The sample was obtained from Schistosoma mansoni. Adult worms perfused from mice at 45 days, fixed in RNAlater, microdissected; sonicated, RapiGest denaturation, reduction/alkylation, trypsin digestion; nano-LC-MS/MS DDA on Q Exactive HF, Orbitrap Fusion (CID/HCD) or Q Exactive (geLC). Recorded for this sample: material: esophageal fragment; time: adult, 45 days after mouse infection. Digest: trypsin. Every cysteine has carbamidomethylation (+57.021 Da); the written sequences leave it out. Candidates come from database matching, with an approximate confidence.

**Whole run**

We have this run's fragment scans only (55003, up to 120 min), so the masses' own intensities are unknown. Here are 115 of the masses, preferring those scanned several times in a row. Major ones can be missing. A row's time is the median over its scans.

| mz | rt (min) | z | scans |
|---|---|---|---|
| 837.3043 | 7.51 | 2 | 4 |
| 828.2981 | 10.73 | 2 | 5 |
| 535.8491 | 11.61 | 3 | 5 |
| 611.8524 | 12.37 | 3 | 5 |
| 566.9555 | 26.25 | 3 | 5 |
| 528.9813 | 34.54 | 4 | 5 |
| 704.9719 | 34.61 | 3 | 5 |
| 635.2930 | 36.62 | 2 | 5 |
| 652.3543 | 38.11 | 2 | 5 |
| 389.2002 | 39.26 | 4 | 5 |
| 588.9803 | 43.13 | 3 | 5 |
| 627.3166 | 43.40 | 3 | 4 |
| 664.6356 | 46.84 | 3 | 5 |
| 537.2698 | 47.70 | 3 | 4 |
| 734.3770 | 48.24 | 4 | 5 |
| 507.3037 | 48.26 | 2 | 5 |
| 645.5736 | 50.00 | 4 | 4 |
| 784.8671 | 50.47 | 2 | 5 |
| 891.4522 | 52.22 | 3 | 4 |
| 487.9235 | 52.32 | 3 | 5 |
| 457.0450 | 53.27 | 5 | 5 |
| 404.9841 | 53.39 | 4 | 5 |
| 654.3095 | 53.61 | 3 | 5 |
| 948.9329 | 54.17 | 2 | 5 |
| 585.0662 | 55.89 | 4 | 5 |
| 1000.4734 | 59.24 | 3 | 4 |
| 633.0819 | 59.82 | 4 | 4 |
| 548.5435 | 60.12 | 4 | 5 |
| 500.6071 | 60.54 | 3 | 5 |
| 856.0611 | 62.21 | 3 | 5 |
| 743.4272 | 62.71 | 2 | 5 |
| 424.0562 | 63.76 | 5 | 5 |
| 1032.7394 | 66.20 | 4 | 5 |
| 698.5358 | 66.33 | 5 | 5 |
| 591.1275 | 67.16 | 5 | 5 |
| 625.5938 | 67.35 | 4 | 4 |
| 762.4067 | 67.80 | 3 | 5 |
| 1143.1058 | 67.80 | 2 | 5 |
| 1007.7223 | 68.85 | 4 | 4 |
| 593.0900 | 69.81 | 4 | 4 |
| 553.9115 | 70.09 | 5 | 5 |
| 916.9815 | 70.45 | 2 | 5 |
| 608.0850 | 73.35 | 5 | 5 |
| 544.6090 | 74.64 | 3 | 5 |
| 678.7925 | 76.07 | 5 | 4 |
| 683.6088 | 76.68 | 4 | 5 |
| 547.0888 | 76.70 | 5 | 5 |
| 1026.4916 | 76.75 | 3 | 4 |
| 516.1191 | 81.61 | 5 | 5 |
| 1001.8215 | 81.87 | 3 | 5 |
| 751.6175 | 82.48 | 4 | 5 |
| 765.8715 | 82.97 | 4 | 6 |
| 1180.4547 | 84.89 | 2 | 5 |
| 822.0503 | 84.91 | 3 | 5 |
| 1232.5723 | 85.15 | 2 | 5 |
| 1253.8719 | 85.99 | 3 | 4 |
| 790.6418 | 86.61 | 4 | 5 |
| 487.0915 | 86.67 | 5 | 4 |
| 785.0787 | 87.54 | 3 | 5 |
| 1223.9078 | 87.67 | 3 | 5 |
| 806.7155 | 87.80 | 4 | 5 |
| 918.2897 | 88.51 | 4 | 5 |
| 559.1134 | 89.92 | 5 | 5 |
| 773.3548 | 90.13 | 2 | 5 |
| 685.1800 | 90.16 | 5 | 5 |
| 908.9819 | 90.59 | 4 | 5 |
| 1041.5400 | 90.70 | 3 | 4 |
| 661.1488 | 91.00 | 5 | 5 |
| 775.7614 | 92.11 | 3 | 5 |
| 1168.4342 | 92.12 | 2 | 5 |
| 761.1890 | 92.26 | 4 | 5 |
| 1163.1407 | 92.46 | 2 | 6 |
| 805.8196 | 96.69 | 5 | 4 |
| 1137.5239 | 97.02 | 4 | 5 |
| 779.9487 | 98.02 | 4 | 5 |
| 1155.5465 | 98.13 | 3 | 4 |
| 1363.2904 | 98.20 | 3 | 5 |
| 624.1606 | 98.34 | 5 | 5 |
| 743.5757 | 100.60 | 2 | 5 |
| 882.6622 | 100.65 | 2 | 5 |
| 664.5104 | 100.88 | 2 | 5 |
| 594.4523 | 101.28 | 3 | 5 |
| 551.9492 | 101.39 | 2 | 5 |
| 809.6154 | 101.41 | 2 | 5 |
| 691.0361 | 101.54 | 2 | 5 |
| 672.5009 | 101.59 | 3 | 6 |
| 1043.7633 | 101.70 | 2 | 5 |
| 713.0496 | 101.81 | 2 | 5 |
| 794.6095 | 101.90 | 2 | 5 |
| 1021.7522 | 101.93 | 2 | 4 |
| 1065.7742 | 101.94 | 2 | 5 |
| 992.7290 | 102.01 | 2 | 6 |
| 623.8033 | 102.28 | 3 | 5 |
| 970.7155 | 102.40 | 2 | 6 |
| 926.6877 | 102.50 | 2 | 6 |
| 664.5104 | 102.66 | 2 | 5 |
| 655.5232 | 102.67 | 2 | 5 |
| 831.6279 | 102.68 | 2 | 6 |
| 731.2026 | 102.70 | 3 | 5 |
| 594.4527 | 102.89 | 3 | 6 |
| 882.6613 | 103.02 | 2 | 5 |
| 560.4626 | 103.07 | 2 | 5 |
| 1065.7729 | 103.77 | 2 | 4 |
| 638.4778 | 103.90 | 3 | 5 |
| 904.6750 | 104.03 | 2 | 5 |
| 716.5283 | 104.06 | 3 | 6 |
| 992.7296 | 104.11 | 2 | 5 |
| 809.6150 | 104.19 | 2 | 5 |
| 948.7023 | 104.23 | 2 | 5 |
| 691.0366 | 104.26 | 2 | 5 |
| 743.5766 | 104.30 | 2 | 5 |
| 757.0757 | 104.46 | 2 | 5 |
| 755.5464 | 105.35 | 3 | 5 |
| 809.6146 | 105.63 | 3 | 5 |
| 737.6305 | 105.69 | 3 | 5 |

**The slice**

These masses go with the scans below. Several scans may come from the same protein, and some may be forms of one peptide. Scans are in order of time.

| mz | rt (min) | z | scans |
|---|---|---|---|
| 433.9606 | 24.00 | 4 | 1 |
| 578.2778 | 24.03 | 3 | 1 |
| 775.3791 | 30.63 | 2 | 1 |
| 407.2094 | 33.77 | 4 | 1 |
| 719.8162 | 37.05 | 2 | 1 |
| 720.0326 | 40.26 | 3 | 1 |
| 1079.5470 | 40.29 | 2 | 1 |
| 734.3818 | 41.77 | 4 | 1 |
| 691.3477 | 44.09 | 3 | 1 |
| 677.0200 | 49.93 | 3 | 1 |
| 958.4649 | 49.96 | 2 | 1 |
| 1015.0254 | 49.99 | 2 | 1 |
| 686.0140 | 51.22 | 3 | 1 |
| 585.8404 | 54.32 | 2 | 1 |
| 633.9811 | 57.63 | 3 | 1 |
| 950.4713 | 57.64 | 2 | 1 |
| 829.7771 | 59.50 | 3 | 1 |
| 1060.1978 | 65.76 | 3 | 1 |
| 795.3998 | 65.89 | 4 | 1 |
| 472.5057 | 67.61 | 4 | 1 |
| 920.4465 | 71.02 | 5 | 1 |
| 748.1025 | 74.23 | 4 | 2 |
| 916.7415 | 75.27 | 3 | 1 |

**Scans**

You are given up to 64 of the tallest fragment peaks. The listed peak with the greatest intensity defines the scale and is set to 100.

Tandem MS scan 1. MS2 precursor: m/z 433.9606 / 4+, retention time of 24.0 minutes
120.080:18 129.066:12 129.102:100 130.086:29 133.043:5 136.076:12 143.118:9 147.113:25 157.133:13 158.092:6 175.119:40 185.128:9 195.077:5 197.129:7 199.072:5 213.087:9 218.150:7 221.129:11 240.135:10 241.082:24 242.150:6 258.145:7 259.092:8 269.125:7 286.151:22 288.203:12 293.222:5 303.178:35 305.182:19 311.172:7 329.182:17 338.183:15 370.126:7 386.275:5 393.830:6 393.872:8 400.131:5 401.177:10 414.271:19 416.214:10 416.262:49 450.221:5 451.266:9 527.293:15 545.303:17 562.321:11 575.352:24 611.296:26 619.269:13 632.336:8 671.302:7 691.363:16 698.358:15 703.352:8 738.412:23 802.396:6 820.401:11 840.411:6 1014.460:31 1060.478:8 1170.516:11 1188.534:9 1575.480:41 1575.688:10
Peaks accounted for: [(175.119, "y1"), (303.178, "y2"), (416.262, "y3"), (545.303, "y4"), (632.336, "y5"), (802.396, "y13++"), (286.151, "b2"), (401.177, "b3"), (450.221, "b7++"), (1014.460, "b8"), (1188.534, "b10"), (158.092, "y1-NH3"), (527.293, "y4-H2O"), (269.125, "b2-NH3"), (1170.516, "b10-H2O")]
Top hit: ERDDRLNDSSELQR
Match probability: 99%
Protein: Spectrin beta chain (A0A3Q0KNV9)

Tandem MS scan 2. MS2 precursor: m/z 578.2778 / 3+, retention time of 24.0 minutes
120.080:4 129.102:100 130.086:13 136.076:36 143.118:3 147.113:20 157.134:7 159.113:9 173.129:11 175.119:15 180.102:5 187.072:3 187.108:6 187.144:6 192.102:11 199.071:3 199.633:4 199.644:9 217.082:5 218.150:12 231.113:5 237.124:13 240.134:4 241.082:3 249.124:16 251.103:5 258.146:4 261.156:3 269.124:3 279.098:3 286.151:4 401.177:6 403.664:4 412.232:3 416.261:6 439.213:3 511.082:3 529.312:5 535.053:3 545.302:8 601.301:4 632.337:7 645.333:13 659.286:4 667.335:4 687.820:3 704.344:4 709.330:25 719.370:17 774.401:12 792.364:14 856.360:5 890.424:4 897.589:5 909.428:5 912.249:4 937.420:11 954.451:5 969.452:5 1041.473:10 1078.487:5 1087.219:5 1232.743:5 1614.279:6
The same neutral mass as scan 1, at another charge and at about the same time. Shared peaks include scan 1's b2, b3, y1, y3, y4 and y5.
Peaks accounted for: [(175.119, "y1"), (416.261, "y3"), (545.302, "y4"), (632.337, "y5"), (719.370, "y6"), (286.151, "b2"), (401.177, "b3"), (659.286, "b11++"), (269.124, "b2-NH3")]
Top hit: ERDDRLNDSSELQR
Match probability: 90%
Protein: Spectrin beta chain (A0A3Q0KNV9)

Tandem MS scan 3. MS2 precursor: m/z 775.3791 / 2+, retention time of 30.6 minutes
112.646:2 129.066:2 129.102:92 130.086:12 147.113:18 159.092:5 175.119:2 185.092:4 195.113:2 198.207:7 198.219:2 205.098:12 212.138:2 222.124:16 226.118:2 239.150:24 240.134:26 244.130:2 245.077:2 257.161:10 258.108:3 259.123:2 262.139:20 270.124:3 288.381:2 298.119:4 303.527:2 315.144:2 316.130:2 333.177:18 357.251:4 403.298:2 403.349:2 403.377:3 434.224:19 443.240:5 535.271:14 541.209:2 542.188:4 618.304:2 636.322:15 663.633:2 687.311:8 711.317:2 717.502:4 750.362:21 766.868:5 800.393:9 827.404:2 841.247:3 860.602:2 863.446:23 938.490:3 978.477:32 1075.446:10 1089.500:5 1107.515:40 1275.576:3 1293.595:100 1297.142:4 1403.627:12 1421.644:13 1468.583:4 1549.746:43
Peaks accounted for: [(147.113, "y1"), (262.139, "y2"), (333.177, "y3"), (434.224, "y4"), (535.271, "y5"), (636.322, "y6"), (750.362, "y7"), (863.446, "y8"), (978.477, "y9"), (1107.515, "y10"), (1293.595, "y11"), (1421.644, "y12"), (257.161, "b2"), (443.240, "b3"), (687.311, "b5"), (800.393, "b6"), (129.102, "y1-H2O"), (130.086, "y1-NH3"), (244.130, "y2-H2O"), (618.304, "y6-H2O"), (1089.500, "y10-H2O"), (1275.576, "y11-H2O"), (239.150, "b2-H2O"), (240.134, "b2-NH3"), (766.868, "p-NH3++"), (1549.746, "p"), (245.077, "int ED"), (298.119, "int WE-H2O"), (315.144, "int QW"), (316.130, "int WE"), (159.092, "imm W")]
Top hit: KQWEDLNTTTADK
Match probability: 99%
Protein: Spectrin beta chain (A0A3Q0KNV9)

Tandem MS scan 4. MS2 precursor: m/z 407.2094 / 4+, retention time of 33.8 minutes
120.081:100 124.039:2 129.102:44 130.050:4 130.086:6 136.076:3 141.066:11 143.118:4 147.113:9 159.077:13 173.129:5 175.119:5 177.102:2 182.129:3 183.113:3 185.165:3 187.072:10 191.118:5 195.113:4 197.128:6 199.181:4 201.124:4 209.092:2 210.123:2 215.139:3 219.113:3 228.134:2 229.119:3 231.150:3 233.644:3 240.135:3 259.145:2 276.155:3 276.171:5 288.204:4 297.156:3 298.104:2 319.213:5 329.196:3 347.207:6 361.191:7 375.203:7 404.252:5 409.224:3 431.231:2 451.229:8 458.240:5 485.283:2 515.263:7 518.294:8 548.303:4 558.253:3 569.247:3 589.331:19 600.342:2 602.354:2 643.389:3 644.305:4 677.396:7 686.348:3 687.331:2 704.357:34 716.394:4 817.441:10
Peaks accounted for: [(147.113, "y1"), (276.155, "y2"), (404.252, "y3"), (518.294, "y4"), (589.331, "y5"), (704.357, "y6"), (817.441, "y7"), (409.224, "y7++"), (276.171, "b2"), (347.207, "b3"), (129.102, "y1-H2O"), (130.086, "y1-NH3"), (686.348, "y6-H2O"), (687.331, "y6-NH3"), (259.145, "b2-NH3"), (329.196, "b3-H2O"), (319.213, "a3"), (159.077, "int EG-CO"), (187.072, "int EG"), (191.118, "int AF-CO"), (201.124, "int LD-CO"), (219.113, "int AF"), (229.119, "int LD"), (120.081, "imm F")]
Top hit: FKAFEGELDANKEK
Match probability: 99%
Protein: Spectrin beta chain (A0A3Q0KNV9)

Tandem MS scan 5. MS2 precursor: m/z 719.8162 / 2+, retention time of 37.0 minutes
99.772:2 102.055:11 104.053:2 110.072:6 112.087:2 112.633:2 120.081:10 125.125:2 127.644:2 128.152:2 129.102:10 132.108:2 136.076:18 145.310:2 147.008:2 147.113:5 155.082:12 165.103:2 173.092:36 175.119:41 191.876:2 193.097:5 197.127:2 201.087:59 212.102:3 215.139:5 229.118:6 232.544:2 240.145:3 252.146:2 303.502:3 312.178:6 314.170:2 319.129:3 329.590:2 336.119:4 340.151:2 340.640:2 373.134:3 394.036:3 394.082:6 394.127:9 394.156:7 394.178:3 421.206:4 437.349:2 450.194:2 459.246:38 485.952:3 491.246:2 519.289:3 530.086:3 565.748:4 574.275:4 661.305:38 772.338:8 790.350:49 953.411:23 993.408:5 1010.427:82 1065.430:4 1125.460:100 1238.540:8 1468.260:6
Peaks accounted for: [(175.119, "y1"), (312.178, "y2"), (459.246, "y3"), (574.275, "y4"), (661.305, "y5"), (790.350, "y6"), (953.411, "y7"), (1010.427, "y8"), (1125.460, "y9"), (1238.540, "y10"), (201.087, "b2"), (314.170, "b3"), (772.338, "y6-H2O"), (993.408, "y8-NH3"), (173.092, "a2"), (229.118, "int ID"), (336.119, "int DGY"), (102.055, "imm E"), (110.072, "imm H"), (112.087, "imm R-NH3"), (120.081, "imm F"), (136.076, "imm Y")]
Top hit: AEIDGYESDFHR
Match probability: 99%
Protein: Spectrin beta chain (A0A3Q0KNV9)

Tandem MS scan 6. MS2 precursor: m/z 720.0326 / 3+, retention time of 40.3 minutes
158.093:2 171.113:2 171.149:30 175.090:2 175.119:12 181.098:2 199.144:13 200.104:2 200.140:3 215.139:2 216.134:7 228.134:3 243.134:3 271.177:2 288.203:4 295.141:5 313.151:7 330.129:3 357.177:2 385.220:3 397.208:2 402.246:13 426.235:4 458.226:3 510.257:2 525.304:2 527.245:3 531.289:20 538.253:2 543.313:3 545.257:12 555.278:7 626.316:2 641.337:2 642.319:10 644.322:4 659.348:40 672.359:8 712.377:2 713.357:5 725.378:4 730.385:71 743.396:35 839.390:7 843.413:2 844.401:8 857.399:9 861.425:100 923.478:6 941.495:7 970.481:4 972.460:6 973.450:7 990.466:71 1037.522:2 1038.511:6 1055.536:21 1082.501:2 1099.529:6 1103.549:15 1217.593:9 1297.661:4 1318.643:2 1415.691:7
Peaks accounted for: [(175.119, "y1"), (288.203, "y2"), (402.246, "y3"), (531.289, "y4"), (659.348, "y5"), (730.385, "y6"), (861.425, "y7"), (990.466, "y8"), (1103.549, "y9"), (1217.593, "y10"), (1318.643, "y11"), (1415.691, "y12"), (199.144, "b2"), (543.313, "b5"), (672.359, "b6"), (743.396, "b7"), (941.495, "b9"), (1055.536, "b10"), (1297.661, "b12"), (158.093, "y1-NH3"), (271.177, "y2-NH3"), (385.220, "y3-NH3"), (641.337, "y5-H2O"), (642.319, "y5-NH3"), (712.377, "y6-H2O"), (713.357, "y6-NH3"), (843.413, "y7-H2O"), (844.401, "y7-NH3"), (972.460, "y8-H2O"), (973.450, "y8-NH3"), (525.304, "b5-H2O"), (725.378, "b7-H2O"), (923.478, "b9-H2O"), (1037.522, "b10-H2O"), (1038.511, "b10-NH3"), (171.149, "a2"), (200.104, "int AQ"), (200.140, "int NL-CO"), (215.139, "int LE-CO"), (216.134, "int SK"), (228.134, "int NL"), (243.134, "int LE"), (295.141, "int PTN-H2O"), (313.151, "int PTN"), (330.129, "int EEA"), (357.177, "int NLE"), (426.235, "int PTNL"), (458.226, "int KEEA"), (555.278, "int PTNLE")]
Top hit: VVSKEEAPTNLEMAQENLR
Match probability: 99%
Protein: Spectrin beta chain (A0A3Q0KNV9)

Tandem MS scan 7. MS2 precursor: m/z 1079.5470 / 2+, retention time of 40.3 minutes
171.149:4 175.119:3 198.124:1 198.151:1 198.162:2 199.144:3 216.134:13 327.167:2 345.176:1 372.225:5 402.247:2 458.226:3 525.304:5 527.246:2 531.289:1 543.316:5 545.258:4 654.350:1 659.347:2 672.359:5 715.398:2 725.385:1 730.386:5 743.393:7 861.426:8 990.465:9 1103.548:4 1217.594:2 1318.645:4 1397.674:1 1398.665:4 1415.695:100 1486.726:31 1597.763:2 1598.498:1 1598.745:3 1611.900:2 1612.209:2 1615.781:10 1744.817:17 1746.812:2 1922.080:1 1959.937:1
Same neutral mass as scan 6, at another charge and at about the same time. The peaks in common include scan 6's y5, y6, y7, y8, y9, y10, y11 and y12.
Peaks accounted for: [(175.119, "y1"), (402.247, "y3"), (531.289, "y4"), (659.347, "y5"), (730.386, "y6"), (861.426, "y7"), (990.465, "y8"), (1103.548, "y9"), (1217.594, "y10"), (1318.645, "y11"), (1415.695, "y12"), (1486.726, "y13"), (1615.781, "y14"), (1744.817, "y15"), (1959.937, "y17"), (199.144, "b2"), (543.316, "b5"), (672.359, "b6"), (743.393, "b7"), (1397.674, "y12-H2O"), (1398.665, "y12-NH3"), (1597.763, "y14-H2O"), (1598.745, "y14-NH3"), (525.304, "b5-H2O"), (654.350, "b6-H2O"), (725.385, "b7-H2O"), (171.149, "a2"), (715.398, "a7"), (198.124, "int SK-H2O"), (216.134, "int SK"), (327.167, "int SKE-H2O"), (345.176, "int SKE"), (458.226, "int KEEA")]
Top hit: VVSKEEAPTNLEMAQENLR
Match probability: 99%
Protein: Spectrin beta chain (A0A3Q0KNV9)

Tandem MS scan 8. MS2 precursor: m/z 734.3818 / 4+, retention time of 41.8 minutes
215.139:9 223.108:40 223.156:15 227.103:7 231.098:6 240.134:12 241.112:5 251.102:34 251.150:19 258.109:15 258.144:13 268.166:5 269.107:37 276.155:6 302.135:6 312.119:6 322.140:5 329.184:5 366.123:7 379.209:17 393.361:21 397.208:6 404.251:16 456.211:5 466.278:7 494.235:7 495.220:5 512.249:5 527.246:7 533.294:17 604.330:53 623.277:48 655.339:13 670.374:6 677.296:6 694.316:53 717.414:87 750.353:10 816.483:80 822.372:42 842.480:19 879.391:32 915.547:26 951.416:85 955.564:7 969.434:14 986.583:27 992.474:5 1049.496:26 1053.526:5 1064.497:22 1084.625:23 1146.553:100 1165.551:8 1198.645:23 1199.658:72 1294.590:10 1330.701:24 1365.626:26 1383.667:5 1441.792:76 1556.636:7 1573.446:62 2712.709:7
Peaks accounted for: [(276.155, "y2"), (404.251, "y3"), (533.294, "y4"), (604.330, "y5"), (717.414, "y6"), (816.483, "y7"), (915.547, "y8"), (986.583, "y9"), (1441.792, "y13"), (251.150, "b2"), (495.220, "b4"), (623.277, "b5"), (694.316, "b6"), (822.372, "b7"), (951.416, "b8"), (1064.497, "b9"), (1165.551, "b10"), (1294.590, "b11"), (1365.626, "b12"), (258.144, "y2-H2O"), (677.296, "b6-NH3"), (223.156, "a2"), (215.139, "int LT"), (227.103, "int PE"), (231.098, "int TE"), (258.109, "int EQ"), (302.135, "int TEA"), (329.184, "int EAK"), (456.211, "int PETQ"), (527.246, "int PETQA")]
Top hit: HLDEQAQELTEAKPETQAVVIAEKEK
Match probability: 99%
Protein: Spectrin beta chain (A0A3Q0KNV9)
Likely also present: SYAPGLEQQDGFR, charge 2, m/z 734.35; its peaks: b2 251.102, b3 322.140, y3 379.209, y4 494.235, y6 750.353, y7 879.391, y8 992.474, y9 1049.496, y10 1146.553

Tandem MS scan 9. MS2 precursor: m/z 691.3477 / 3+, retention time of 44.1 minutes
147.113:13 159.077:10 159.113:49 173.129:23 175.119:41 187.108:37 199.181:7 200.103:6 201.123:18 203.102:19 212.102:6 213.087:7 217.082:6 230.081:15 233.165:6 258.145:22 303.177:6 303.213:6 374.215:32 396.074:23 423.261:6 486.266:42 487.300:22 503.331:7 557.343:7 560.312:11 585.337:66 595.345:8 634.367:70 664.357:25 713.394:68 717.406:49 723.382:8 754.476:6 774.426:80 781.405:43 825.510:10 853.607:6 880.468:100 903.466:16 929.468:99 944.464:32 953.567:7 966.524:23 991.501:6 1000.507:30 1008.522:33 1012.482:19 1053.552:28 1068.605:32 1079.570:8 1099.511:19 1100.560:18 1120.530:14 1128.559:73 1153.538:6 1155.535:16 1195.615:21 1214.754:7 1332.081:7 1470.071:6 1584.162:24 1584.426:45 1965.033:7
Peaks accounted for: [(175.119, "y1"), (303.177, "y2"), (374.215, "y3"), (487.300, "y4"), (634.367, "y5"), (781.405, "y6"), (944.464, "y7"), (486.266, "b4"), (585.337, "b5"), (713.394, "b6"), (929.468, "b8"), (1000.507, "b9"), (1128.559, "b10"), (717.406, "y6-CH4SO"), (880.468, "y7-CH4SO"), (1008.522, "y8-CH4SO"), (1079.570, "y9-CH4SO"), (557.343, "a5")]
Top hit: RVTEVQTDAQYM[Oxidation]FLAQR
Match probability: 99%
Protein: Spectrin beta chain (A0A3Q0KNV9)

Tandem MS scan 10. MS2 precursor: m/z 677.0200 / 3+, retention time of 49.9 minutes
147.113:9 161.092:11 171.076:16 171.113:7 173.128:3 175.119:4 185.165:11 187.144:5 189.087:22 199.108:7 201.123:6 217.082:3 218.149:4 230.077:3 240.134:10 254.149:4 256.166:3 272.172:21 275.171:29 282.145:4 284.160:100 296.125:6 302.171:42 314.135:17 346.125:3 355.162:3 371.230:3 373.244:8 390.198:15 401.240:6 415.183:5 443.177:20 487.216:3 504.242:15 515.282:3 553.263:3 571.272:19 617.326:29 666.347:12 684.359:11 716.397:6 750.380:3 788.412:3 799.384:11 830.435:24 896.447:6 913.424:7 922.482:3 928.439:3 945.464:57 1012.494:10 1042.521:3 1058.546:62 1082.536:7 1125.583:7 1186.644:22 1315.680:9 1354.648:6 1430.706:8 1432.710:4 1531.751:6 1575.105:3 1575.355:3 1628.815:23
Peaks accounted for: [(147.113, "y1"), (218.149, "y2"), (275.171, "y3"), (390.198, "y4"), (504.242, "y5"), (617.326, "y6"), (716.397, "y7"), (830.435, "y8"), (945.464, "y9"), (1058.546, "y10"), (1186.644, "y11"), (1315.680, "y12"), (1430.706, "y13"), (1531.751, "y14"), (1628.815, "y15"), (189.087, "b2"), (302.171, "b3"), (401.240, "b4"), (201.123, "y2-NH3"), (487.216, "y5-NH3"), (928.439, "y9-NH3"), (171.076, "b2-H2O"), (284.160, "b3-H2O"), (161.092, "a2"), (373.244, "a4"), (171.113, "int PT-CO"), (199.108, "int PT"), (217.082, "int TD"), (230.077, "int DN"), (296.125, "int PTD-H2O"), (314.135, "int PTD"), (346.125, "int TDE"), (371.230, "int EKI"), (443.177, "int PTDE"), (571.272, "int PTDEK"), (684.359, "int PTDEKI")]
Top hit: TSLVPTDEKIDNVLNDGAK
Match probability: 99%
Protein: Spectrin beta chain (A0A3Q0KNV9)

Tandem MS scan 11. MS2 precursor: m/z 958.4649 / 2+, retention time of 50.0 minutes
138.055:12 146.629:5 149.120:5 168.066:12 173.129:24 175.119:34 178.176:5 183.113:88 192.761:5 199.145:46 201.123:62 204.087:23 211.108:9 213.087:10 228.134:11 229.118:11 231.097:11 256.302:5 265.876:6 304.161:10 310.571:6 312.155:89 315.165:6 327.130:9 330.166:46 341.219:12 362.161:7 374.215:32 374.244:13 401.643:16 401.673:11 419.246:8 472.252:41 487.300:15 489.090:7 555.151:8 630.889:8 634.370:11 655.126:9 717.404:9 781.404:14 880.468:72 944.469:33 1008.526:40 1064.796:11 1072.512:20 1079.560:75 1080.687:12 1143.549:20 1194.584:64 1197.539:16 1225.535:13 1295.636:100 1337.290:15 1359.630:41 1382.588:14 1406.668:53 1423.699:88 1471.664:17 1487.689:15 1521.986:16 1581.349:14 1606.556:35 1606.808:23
Compared with scan 9, this peptide measures about 156.11 Da lighter. Recurring here: that scan's y1, y3, y4, y5, y6 and y7. Shifted by that mass: scan 9's b4 to 330.166 (b3 here).
Peaks accounted for: [(175.119, "y1"), (374.215, "y3"), (487.300, "y4"), (634.370, "y5"), (781.404, "y6"), (944.469, "y7"), (1072.512, "y8"), (1143.549, "y9"), (1359.630, "y11"), (1487.689, "y12"), (201.123, "b2"), (330.166, "b3"), (717.404, "y6-CH4SO"), (880.468, "y7-CH4SO"), (1008.526, "y8-CH4SO"), (1079.560, "y9-CH4SO"), (1194.584, "y10-CH4SO"), (1295.636, "y11-CH4SO"), (1423.699, "y12-CH4SO"), (183.113, "b2-H2O"), (312.155, "b3-H2O"), (173.129, "a2")]
Top hit: VTEVQTDAQYM[Oxidation]FLAQR
Match probability: 99%
Protein: Spectrin beta chain (A0A3Q0KNV9)

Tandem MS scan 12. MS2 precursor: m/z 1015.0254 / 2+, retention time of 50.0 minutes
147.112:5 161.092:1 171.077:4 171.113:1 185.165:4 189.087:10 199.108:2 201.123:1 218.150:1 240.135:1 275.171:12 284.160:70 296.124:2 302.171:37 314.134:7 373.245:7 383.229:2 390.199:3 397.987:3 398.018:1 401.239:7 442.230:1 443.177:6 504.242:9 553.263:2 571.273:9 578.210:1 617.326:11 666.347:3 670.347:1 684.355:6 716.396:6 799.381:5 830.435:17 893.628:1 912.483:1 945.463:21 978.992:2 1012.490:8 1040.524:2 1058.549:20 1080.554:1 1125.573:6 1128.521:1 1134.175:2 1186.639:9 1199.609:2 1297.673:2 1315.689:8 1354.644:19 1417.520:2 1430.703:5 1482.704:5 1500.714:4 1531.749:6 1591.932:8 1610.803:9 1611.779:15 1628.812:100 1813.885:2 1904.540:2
The same neutral mass as scan 10, in a different charge state and at about the same time. Recurring here: scan 10's y8, y9, y10, y11, y12, y13, y14 and y15.
Peaks accounted for: [(147.112, "y1"), (218.150, "y2"), (275.171, "y3"), (390.199, "y4"), (504.242, "y5"), (617.326, "y6"), (716.396, "y7"), (830.435, "y8"), (945.463, "y9"), (1058.549, "y10"), (1186.639, "y11"), (1315.689, "y12"), (1430.703, "y13"), (1531.749, "y14"), (1628.812, "y15"), (189.087, "b2"), (302.171, "b3"), (401.239, "b4"), (1199.609, "b11"), (201.123, "y2-NH3"), (1040.524, "y10-H2O"), (1297.673, "y12-H2O"), (1610.803, "y15-H2O"), (1611.779, "y15-NH3"), (912.483, "y17-NH3++"), (171.077, "b2-H2O"), (284.160, "b3-H2O"), (383.229, "b4-H2O"), (161.092, "a2"), (373.245, "a4"), (171.113, "int PT-CO"), (199.108, "int PT"), (296.124, "int PTD-H2O"), (314.134, "int PTD"), (442.230, "int IDNV"), (443.177, "int PTDE"), (571.273, "int PTDEK"), (684.355, "int PTDEKI")]
Top hit: TSLVPTDEKIDNVLNDGAK
Match probability: 99%
Protein: Spectrin beta chain (A0A3Q0KNV9)

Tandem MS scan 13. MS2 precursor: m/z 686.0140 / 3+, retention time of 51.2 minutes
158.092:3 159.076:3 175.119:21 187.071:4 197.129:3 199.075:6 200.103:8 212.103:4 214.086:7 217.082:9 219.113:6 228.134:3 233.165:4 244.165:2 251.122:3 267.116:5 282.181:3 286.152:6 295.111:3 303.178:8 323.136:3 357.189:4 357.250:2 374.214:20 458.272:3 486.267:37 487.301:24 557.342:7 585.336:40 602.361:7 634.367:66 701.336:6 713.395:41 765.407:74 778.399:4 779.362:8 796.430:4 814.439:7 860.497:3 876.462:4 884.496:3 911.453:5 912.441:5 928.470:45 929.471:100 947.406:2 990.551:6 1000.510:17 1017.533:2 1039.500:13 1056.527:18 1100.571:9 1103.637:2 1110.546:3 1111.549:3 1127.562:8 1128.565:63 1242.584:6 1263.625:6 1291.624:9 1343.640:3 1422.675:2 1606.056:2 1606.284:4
Against scan 9, the neutral mass is about 16.00 Da lighter. Shared peaks include scan 9's b8, b9, b10, y1, y2, y3, y4 and y5. Shifted by that mass: scan 9's y6 to 765.407, y7 to 928.470.
Peaks accounted for: [(175.119, "y1"), (303.178, "y2"), (374.214, "y3"), (487.301, "y4"), (634.367, "y5"), (765.407, "y6"), (928.470, "y7"), (1056.527, "y8"), (1127.562, "y9"), (1242.584, "y10"), (1343.640, "y11"), (486.267, "b4"), (585.336, "b5"), (713.395, "b6"), (814.439, "b7"), (929.471, "b8"), (1000.510, "b9"), (1128.565, "b10"), (1291.624, "b11"), (1422.675, "b12"), (158.092, "y1-NH3"), (286.152, "y2-NH3"), (357.189, "y3-NH3"), (1039.500, "y8-NH3"), (796.430, "b7-H2O"), (911.453, "b8-H2O"), (912.441, "b8-NH3"), (1110.546, "b10-H2O"), (1111.549, "b10-NH3"), (458.272, "a4"), (557.342, "a5"), (1100.571, "a10"), (1263.625, "a11"), (159.076, "int DA-CO"), (187.071, "int DA"), (200.103, "int AQ"), (217.082, "int TD"), (228.134, "int VQ"), (267.116, "int YM-CO"), (295.111, "int YM")]
Top hit: RVTEVQTDAQYMFLAQR
Match probability: 99%
Protein: Spectrin beta chain (A0A3Q0KNV9)

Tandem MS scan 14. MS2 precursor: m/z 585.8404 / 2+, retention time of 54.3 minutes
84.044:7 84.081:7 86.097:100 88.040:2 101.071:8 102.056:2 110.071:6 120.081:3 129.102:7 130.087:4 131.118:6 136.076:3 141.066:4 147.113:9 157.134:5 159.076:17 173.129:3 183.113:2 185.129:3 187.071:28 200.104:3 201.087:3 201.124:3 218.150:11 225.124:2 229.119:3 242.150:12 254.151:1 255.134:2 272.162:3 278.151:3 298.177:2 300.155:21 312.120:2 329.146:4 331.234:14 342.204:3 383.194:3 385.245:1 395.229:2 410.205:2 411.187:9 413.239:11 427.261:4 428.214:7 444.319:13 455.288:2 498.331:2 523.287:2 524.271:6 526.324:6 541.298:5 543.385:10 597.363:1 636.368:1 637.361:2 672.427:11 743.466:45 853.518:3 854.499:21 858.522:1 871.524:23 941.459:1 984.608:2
Peaks accounted for: [(147.113, "y1"), (218.150, "y2"), (331.234, "y3"), (444.319, "y4"), (543.385, "y5"), (672.427, "y6"), (743.466, "y7"), (871.524, "y8"), (984.608, "y9"), (187.071, "b2"), (300.155, "b3"), (428.214, "b4"), (129.102, "y1-H2O"), (130.087, "y1-NH3"), (201.124, "y2-NH3"), (853.518, "y8-H2O"), (854.499, "y8-NH3"), (427.261, "y8-H2O++"), (410.205, "b4-H2O"), (411.187, "b4-NH3"), (88.040, "a1"), (159.076, "a2"), (272.162, "a3"), (157.134, "int AL-CO"), (185.129, "int AL"), (200.104, "int QA"), (201.087, "int AE"), (229.119, "int EV"), (242.150, "int LQ"), (329.146, "int QAE"), (342.204, "int EVL"), (413.239, "int AEVL"), (455.288, "int EVLL"), (84.044, "imm E-H2O"), (84.081, "imm K-NH3"), (86.097, "imm L/I"), (101.071, "imm Q"), (102.056, "imm E")]
Top hit: DALQAEVLLAK
Match probability: 99%
Protein: Spectrin beta chain (A0A3Q0KNV9)

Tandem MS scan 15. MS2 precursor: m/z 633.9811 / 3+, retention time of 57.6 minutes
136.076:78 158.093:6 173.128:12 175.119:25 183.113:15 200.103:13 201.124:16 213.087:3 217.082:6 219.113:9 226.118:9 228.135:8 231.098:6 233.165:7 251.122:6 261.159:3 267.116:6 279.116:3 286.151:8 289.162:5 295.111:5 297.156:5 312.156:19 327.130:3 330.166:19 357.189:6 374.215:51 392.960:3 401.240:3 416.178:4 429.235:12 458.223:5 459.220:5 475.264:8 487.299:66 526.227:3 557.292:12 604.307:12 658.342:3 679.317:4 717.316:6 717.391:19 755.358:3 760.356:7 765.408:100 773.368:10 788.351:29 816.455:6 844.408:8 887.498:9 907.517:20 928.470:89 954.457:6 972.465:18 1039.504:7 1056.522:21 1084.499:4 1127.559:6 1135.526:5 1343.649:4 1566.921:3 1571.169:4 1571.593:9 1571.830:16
Against scan 11, this peptide measures about 15.99 Da lighter. Shared peaks include scan 11's b2, b3, y1, y3 and y4. Shifted by that mass: that scan's y6 to 765.408, y7 to 928.470, y8 to 1056.522, y9 to 1127.559, y11 to 1343.649.
Peaks accounted for: [(175.119, "y1"), (374.215, "y3"), (487.299, "y4"), (765.408, "y6"), (928.470, "y7"), (1056.522, "y8"), (1127.559, "y9"), (1343.649, "y11"), (201.124, "b2"), (330.166, "b3"), (429.235, "b4"), (557.292, "b5"), (658.342, "b6"), (773.368, "b7"), (844.408, "b8"), (972.465, "b9"), (1135.526, "b10"), (158.093, "y1-NH3"), (286.151, "y2-NH3"), (357.189, "y3-NH3"), (1039.504, "y8-NH3"), (183.113, "b2-H2O"), (312.156, "b3-H2O"), (755.358, "b7-H2O"), (954.457, "b9-H2O"), (173.128, "a2"), (401.240, "a4"), (200.103, "int AQ"), (213.087, "int TE-H2O"), (217.082, "int TD"), (228.135, "int VQ"), (231.098, "int TE"), (233.165, "int FL-CO"), (251.122, "int MF-CO"), (261.159, "int FL"), (267.116, "int YM-CO"), (279.116, "int MF"), (295.111, "int YM"), (416.178, "int QTDA"), (458.223, "int TEVQ"), (136.076, "imm Y")]
Top hit: VTEVQTDAQYMFLAQR
Match probability: 99%
Protein: Spectrin beta chain (A0A3Q0KNV9)

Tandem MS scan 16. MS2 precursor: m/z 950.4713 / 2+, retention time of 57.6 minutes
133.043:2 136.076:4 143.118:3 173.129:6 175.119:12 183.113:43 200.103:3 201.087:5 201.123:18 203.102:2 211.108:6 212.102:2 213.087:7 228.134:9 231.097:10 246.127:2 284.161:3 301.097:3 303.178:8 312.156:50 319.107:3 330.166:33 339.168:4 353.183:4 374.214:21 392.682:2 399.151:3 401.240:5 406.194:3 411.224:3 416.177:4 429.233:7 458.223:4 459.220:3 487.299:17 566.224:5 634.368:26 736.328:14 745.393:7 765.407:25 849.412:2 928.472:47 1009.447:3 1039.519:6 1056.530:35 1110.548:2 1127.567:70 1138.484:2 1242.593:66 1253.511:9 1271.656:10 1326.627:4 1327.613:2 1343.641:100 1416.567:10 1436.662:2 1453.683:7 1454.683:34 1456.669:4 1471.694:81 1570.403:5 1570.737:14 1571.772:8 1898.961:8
Same neutral mass as scan 15, in a different charge state and at about the same time. The peaks in common include scan 15's y1, y3, y4, y6, y7, y8, y9 and y11.
Peaks accounted for: [(175.119, "y1"), (303.178, "y2"), (374.214, "y3"), (487.299, "y4"), (634.368, "y5"), (765.407, "y6"), (928.472, "y7"), (1056.530, "y8"), (1127.567, "y9"), (1242.593, "y10"), (1343.641, "y11"), (1471.694, "y12"), (201.123, "b2"), (330.166, "b3"), (429.233, "b4"), (1110.548, "y9-NH3"), (1326.627, "y11-NH3"), (1453.683, "y12-H2O"), (1454.683, "y12-NH3"), (183.113, "b2-H2O"), (312.156, "b3-H2O"), (411.224, "b4-H2O"), (173.129, "a2"), (401.240, "a4"), (200.103, "int AQ"), (203.102, "int TE-CO"), (213.087, "int TE-H2O"), (228.134, "int VQ"), (231.097, "int TE"), (416.177, "int QTDA"), (458.223, "int TEVQ"), (136.076, "imm Y")]
Top hit: VTEVQTDAQYMFLAQR
Match probability: 99%
Protein: Spectrin beta chain (A0A3Q0KNV9)

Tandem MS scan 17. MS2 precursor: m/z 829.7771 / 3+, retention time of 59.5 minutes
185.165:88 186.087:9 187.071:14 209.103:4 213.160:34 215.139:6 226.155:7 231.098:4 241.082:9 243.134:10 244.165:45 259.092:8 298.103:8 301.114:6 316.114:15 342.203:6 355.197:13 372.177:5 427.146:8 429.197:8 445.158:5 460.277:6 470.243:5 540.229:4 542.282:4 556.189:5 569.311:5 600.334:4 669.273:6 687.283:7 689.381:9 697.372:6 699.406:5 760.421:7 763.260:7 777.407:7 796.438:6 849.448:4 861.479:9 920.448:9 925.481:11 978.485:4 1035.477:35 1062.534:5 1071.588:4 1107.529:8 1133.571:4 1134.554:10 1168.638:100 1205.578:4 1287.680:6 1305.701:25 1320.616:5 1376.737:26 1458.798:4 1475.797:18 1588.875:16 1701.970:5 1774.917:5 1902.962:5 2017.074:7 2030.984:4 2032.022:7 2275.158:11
Peaks accounted for: [(244.165, "y2"), (600.334, "y5"), (699.406, "y6"), (1071.588, "y9"), (1168.638, "y10"), (1305.701, "y11"), (1376.737, "y12"), (1475.797, "y13"), (1588.875, "y14"), (1701.970, "y15"), (2017.074, "y18"), (2275.158, "y20"), (213.160, "b2"), (342.203, "b3"), (226.155, "y2-H2O"), (355.197, "y3-H2O"), (1287.680, "y11-H2O"), (185.165, "a2"), (187.071, "int EG"), (209.103, "int AH"), (215.139, "int IE-CO"), (231.098, "int EE-CO"), (241.082, "int EE-H2O"), (243.134, "int IE"), (259.092, "int EE"), (298.103, "int EEG-H2O"), (316.114, "int EEG"), (372.177, "int IEE"), (429.197, "int IEEG"), (445.158, "int EEGE"), (470.243, "int PMLQ"), (569.311, "int PMLQV"), (697.372, "int PMLQVQ")]
Top hit: VIEEGEELIVAHPMLQVQVEPK
Match probability: 99%
Protein: Spectrin beta chain (A0A3Q0KNV9)

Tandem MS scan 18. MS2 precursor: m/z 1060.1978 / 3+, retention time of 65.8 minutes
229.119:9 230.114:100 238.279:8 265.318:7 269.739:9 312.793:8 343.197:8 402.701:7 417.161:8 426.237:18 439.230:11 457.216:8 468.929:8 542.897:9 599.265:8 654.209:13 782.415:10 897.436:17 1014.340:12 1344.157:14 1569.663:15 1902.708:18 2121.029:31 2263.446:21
Peaks accounted for: [(782.415, "y6"), (897.436, "y7"), (2121.029, "y18"), (230.114, "b2"), (343.197, "b3"), (426.237, "b4-H2O"), (229.119, "int EV"), (417.161, "int ASEE"), (439.230, "int PNNL")]
Top hit: TQITVASEEVPNNLEEAETLLDQHEQLK
Match probability: 60%
Protein: Spectrin beta chain (A0A3Q0KNV9), if the peptide is right

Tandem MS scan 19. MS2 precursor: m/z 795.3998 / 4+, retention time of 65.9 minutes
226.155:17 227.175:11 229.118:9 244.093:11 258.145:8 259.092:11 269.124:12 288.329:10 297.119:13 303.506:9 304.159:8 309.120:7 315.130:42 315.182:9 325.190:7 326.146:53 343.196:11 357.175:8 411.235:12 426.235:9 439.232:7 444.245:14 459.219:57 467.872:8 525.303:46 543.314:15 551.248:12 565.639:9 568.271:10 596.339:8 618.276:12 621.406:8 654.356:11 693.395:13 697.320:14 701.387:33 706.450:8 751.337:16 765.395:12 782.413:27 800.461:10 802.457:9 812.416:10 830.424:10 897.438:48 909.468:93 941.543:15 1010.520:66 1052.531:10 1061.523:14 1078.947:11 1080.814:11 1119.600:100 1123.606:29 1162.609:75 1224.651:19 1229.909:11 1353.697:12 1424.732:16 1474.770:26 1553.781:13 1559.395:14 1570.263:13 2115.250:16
Peaks accounted for: [(654.356, "y5"), (782.413, "y6"), (897.438, "y7"), (1010.520, "y8"), (1123.606, "y9"), (1224.651, "y10"), (1353.697, "y11"), (1424.732, "y12"), (1553.781, "y13"), (343.196, "b3"), (444.245, "b4"), (543.314, "b5"), (701.387, "b7"), (830.424, "b8"), (765.395, "y6-NH3"), (325.190, "b3-H2O"), (426.235, "b4-H2O"), (525.303, "b5-H2O"), (596.339, "b6-H2O"), (812.416, "b8-H2O"), (258.145, "int VAS"), (326.146, "int PNN"), (357.175, "int NLE"), (439.232, "int PNNL"), (568.271, "int PNNLE")]
Top hit: TQITVASEEVPNNLEEAETLLDQHEQLK
Match probability: 99%
Protein: Spectrin beta chain (A0A3Q0KNV9)
Likely also present: ITWKPPVDDGGTPITDYLIER, charge 3, m/z 796.08; its peaks: y2 304.159, y5 693.395, y7 909.468, b9 1052.531, y9 1119.600

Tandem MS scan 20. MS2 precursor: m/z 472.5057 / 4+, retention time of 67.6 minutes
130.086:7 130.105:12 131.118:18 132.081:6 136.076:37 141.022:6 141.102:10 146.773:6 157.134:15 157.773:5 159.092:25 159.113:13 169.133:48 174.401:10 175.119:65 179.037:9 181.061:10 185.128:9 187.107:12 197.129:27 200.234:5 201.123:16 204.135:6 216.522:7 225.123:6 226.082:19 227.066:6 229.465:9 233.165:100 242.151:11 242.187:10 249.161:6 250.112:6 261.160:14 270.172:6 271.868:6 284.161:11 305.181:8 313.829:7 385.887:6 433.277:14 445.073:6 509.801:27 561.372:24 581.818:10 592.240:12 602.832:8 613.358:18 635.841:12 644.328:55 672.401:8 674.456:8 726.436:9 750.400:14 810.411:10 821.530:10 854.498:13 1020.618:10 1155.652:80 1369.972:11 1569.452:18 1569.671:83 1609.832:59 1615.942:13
Peaks accounted for: [(175.119, "y1"), (509.801, "y7++"), (1155.652, "y8"), (385.887, "y8+++"), (635.841, "y9++"), (261.160, "b2"), (613.358, "y4-NH3"), (726.436, "y5-NH3"), (854.498, "y6-NH3"), (1609.832, "y12-NH3"), (233.165, "a2"), (159.092, "imm W")]
Top hit: FLQDLDHFQIWLRR
Match probability: 90%
Protein: Spectrin beta chain (A0A3Q0KNV9)

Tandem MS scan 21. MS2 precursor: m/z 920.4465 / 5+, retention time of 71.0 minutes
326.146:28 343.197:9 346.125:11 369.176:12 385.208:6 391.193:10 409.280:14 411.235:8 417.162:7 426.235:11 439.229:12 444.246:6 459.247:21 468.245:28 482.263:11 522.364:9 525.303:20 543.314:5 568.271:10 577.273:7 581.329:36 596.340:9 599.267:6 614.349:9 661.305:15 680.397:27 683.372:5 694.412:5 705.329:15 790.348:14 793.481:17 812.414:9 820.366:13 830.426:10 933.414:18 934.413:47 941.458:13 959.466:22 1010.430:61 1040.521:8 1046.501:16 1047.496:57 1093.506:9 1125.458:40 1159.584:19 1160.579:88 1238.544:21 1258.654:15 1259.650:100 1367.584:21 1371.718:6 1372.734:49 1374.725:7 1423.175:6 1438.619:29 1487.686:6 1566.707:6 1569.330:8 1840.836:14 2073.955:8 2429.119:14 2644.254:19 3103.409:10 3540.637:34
Relative to scan 19, the neutral mass is about 1419.63 Da heavier. Recurring here: scan 19's b3, b4, b5 and b8. Shifted by that mass: scan 19's y5 to 2073.955 (y17 here), y10 to 2644.254 (y22 here).
Peaks accounted for: [(459.247, "y3"), (661.305, "y5"), (790.348, "y6"), (1010.430, "y8"), (1125.458, "y9"), (1238.544, "y10"), (1367.584, "y11"), (1438.619, "y12"), (1566.707, "y13"), (2073.955, "y17"), (2644.254, "y22"), (3540.637, "y30"), (343.197, "b3"), (444.246, "b4"), (543.314, "b5"), (614.349, "b6"), (830.426, "b8"), (959.466, "b9"), (426.235, "b4-H2O"), (525.303, "b5-H2O"), (596.340, "b6-H2O"), (683.372, "b7-H2O"), (812.414, "b8-H2O"), (941.458, "b9-H2O"), (1040.521, "b10-H2O"), (326.146, "int PNN"), (346.125, "int SEE"), (417.162, "int ASEE"), (439.229, "int PNNL"), (568.271, "int PNNLE")]
Top hit: TQITVASEEVPNNLEEAETLLDQHEQLKAEIDGYESDFHR
Match probability: 90%
Protein: Spectrin beta chain (A0A3Q0KNV9)

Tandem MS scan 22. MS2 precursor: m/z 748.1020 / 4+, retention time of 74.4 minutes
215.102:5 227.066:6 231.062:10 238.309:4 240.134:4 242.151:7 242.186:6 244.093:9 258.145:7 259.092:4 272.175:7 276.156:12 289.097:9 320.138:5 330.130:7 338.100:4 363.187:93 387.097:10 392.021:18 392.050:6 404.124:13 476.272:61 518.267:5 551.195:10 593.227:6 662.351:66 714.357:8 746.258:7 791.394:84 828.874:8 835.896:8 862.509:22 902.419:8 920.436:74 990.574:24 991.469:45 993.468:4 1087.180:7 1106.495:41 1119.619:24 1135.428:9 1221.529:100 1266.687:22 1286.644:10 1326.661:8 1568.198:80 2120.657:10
Peaks accounted for: [(276.156, "y2"), (363.187, "y3"), (476.272, "y4"), (662.351, "y5"), (791.394, "y6"), (920.436, "y7"), (991.469, "y8"), (1106.495, "y9"), (1221.529, "y10"), (242.186, "b2"), (862.509, "b7"), (990.574, "b8"), (1119.619, "b9"), (1266.687, "b10"), (258.145, "y2-H2O"), (902.419, "y7-H2O"), (215.102, "int DV"), (231.062, "int DD"), (242.151, "int QL"), (244.093, "int QD"), (259.092, "int EE"), (289.097, "int CQ"), (330.130, "int DVD"), (404.124, "int CQD"), (551.195, "int FCQD")]
Top hit: LKEQLHLQEFCQDVDDAEEWLSEK
Match probability: 99%
Protein: Spectrin beta chain (A0A3Q0KNV9)

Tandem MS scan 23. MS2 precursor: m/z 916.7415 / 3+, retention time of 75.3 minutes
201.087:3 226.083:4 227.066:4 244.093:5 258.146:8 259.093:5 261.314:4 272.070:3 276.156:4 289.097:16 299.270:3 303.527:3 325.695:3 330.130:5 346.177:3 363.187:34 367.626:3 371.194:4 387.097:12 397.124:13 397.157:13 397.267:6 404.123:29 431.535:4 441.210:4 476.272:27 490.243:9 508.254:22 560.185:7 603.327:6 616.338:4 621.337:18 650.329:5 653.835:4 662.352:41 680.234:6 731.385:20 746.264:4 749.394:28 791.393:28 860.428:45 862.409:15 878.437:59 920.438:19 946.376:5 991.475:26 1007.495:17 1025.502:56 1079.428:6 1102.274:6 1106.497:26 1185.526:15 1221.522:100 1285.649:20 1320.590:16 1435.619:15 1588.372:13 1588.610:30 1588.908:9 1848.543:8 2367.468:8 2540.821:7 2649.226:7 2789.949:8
Relative to scan 22, the neutral mass is about 241.18 Da lighter. The peaks in common include that scan's y3, y4, y5, y6, y7, y8, y9 and y10. Moved by the same mass: that scan's b7 to 621.337 (b5 here), b8 to 749.394 (b6 here), b9 to 878.437 (b7 here), b10 to 1025.502 (b8 here).
Peaks accounted for: [(276.156, "y2"), (363.187, "y3"), (476.272, "y4"), (662.352, "y5"), (791.393, "y6"), (920.438, "y7"), (991.475, "y8"), (1106.497, "y9"), (1221.522, "y10"), (1320.590, "y11"), (1435.619, "y12"), (371.194, "b3"), (508.254, "b4"), (621.337, "b5"), (749.394, "b6"), (878.437, "b7"), (1025.502, "b8"), (1185.526, "b9"), (258.146, "y2-H2O"), (490.243, "b4-H2O"), (603.327, "b5-H2O"), (731.385, "b6-H2O"), (860.428, "b7-H2O"), (1007.495, "b8-H2O"), (201.087, "int AE"), (244.093, "int QD"), (259.093, "int EE"), (289.097, "int CQ"), (330.130, "int DVD"), (404.123, "int CQD")]
Top hit: EQLHLQEFCQDVDDAEEWLSEK
Match probability: 99%
Protein: Spectrin beta chain (A0A3Q0KNV9)

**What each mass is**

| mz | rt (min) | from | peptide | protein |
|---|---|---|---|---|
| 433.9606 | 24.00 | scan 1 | ERDDRLNDSSELQR | Spectrin beta chain (A0A3Q0KNV9) |
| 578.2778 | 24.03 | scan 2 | ERDDRLNDSSELQR | Spectrin beta chain (A0A3Q0KNV9) |
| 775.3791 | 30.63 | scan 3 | KQWEDLNTTTADK | Spectrin beta chain (A0A3Q0KNV9) |
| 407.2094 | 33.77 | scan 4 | FKAFEGELDANKEK | Spectrin beta chain (A0A3Q0KNV9) |
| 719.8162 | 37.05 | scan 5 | AEIDGYESDFHR | Spectrin beta chain (A0A3Q0KNV9) |
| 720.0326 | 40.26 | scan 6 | VVSKEEAPTNLEMAQENLR | Spectrin beta chain (A0A3Q0KNV9) |
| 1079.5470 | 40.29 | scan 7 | VVSKEEAPTNLEMAQENLR | Spectrin beta chain (A0A3Q0KNV9) |
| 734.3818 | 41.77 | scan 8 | HLDEQAQELTEAKPETQAVVIAEKEK | Spectrin beta chain (A0A3Q0KNV9) |
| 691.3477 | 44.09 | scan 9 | RVTEVQTDAQYM[Oxidation]FLAQR | Spectrin beta chain (A0A3Q0KNV9) |
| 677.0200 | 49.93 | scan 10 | TSLVPTDEKIDNVLNDGAK | Spectrin beta chain (A0A3Q0KNV9) |
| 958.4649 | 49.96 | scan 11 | VTEVQTDAQYM[Oxidation]FLAQR | Spectrin beta chain (A0A3Q0KNV9) |
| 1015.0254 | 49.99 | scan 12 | TSLVPTDEKIDNVLNDGAK | Spectrin beta chain (A0A3Q0KNV9) |
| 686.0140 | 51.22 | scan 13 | RVTEVQTDAQYMFLAQR | Spectrin beta chain (A0A3Q0KNV9) |
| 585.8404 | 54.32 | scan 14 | DALQAEVLLAK | Spectrin beta chain (A0A3Q0KNV9) |
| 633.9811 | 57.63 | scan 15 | VTEVQTDAQYMFLAQR | Spectrin beta chain (A0A3Q0KNV9) |
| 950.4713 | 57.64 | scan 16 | VTEVQTDAQYMFLAQR | Spectrin beta chain (A0A3Q0KNV9) |
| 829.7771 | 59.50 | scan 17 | VIEEGEELIVAHPMLQVQVEPK | Spectrin beta chain (A0A3Q0KNV9) |
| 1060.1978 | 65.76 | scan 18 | TQITVASEEVPNNLEEAETLLDQHEQLK (uncertain) | Spectrin beta chain (A0A3Q0KNV9), if the peptide is right |
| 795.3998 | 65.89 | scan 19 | TQITVASEEVPNNLEEAETLLDQHEQLK | Spectrin beta chain (A0A3Q0KNV9) |
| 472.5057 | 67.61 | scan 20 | FLQDLDHFQIWLRR | Spectrin beta chain (A0A3Q0KNV9) |
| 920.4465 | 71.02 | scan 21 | TQITVASEEVPNNLEEAETLLDQHEQLKAEIDGYESDFHR | Spectrin beta chain (A0A3Q0KNV9) |
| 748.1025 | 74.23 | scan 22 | LKEQLHLQEFCQDVDDAEEWLSEK | Spectrin beta chain (A0A3Q0KNV9) |
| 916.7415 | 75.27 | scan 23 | EQLHLQEFCQDVDDAEEWLSEK | Spectrin beta chain (A0A3Q0KNV9) |

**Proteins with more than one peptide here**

- Scans 1, 2, 3, 4, 5, 6, 7, 8, 9, 10, 11, 12, 13, 14, 15, 16, 17, 19, 20, 21, 22 and 23: 16 peptides of Spectrin beta chain (A0A3Q0KNV9). These scans cover residues 1019-1044, 1058-1125, 1132-1148, 1182-1192, 1196-1214, 1221-1239, 1276-1299, 1321-1334, 1338-1359 and 1365-1377 of its 2340 residues. Scan 18 may belong here too.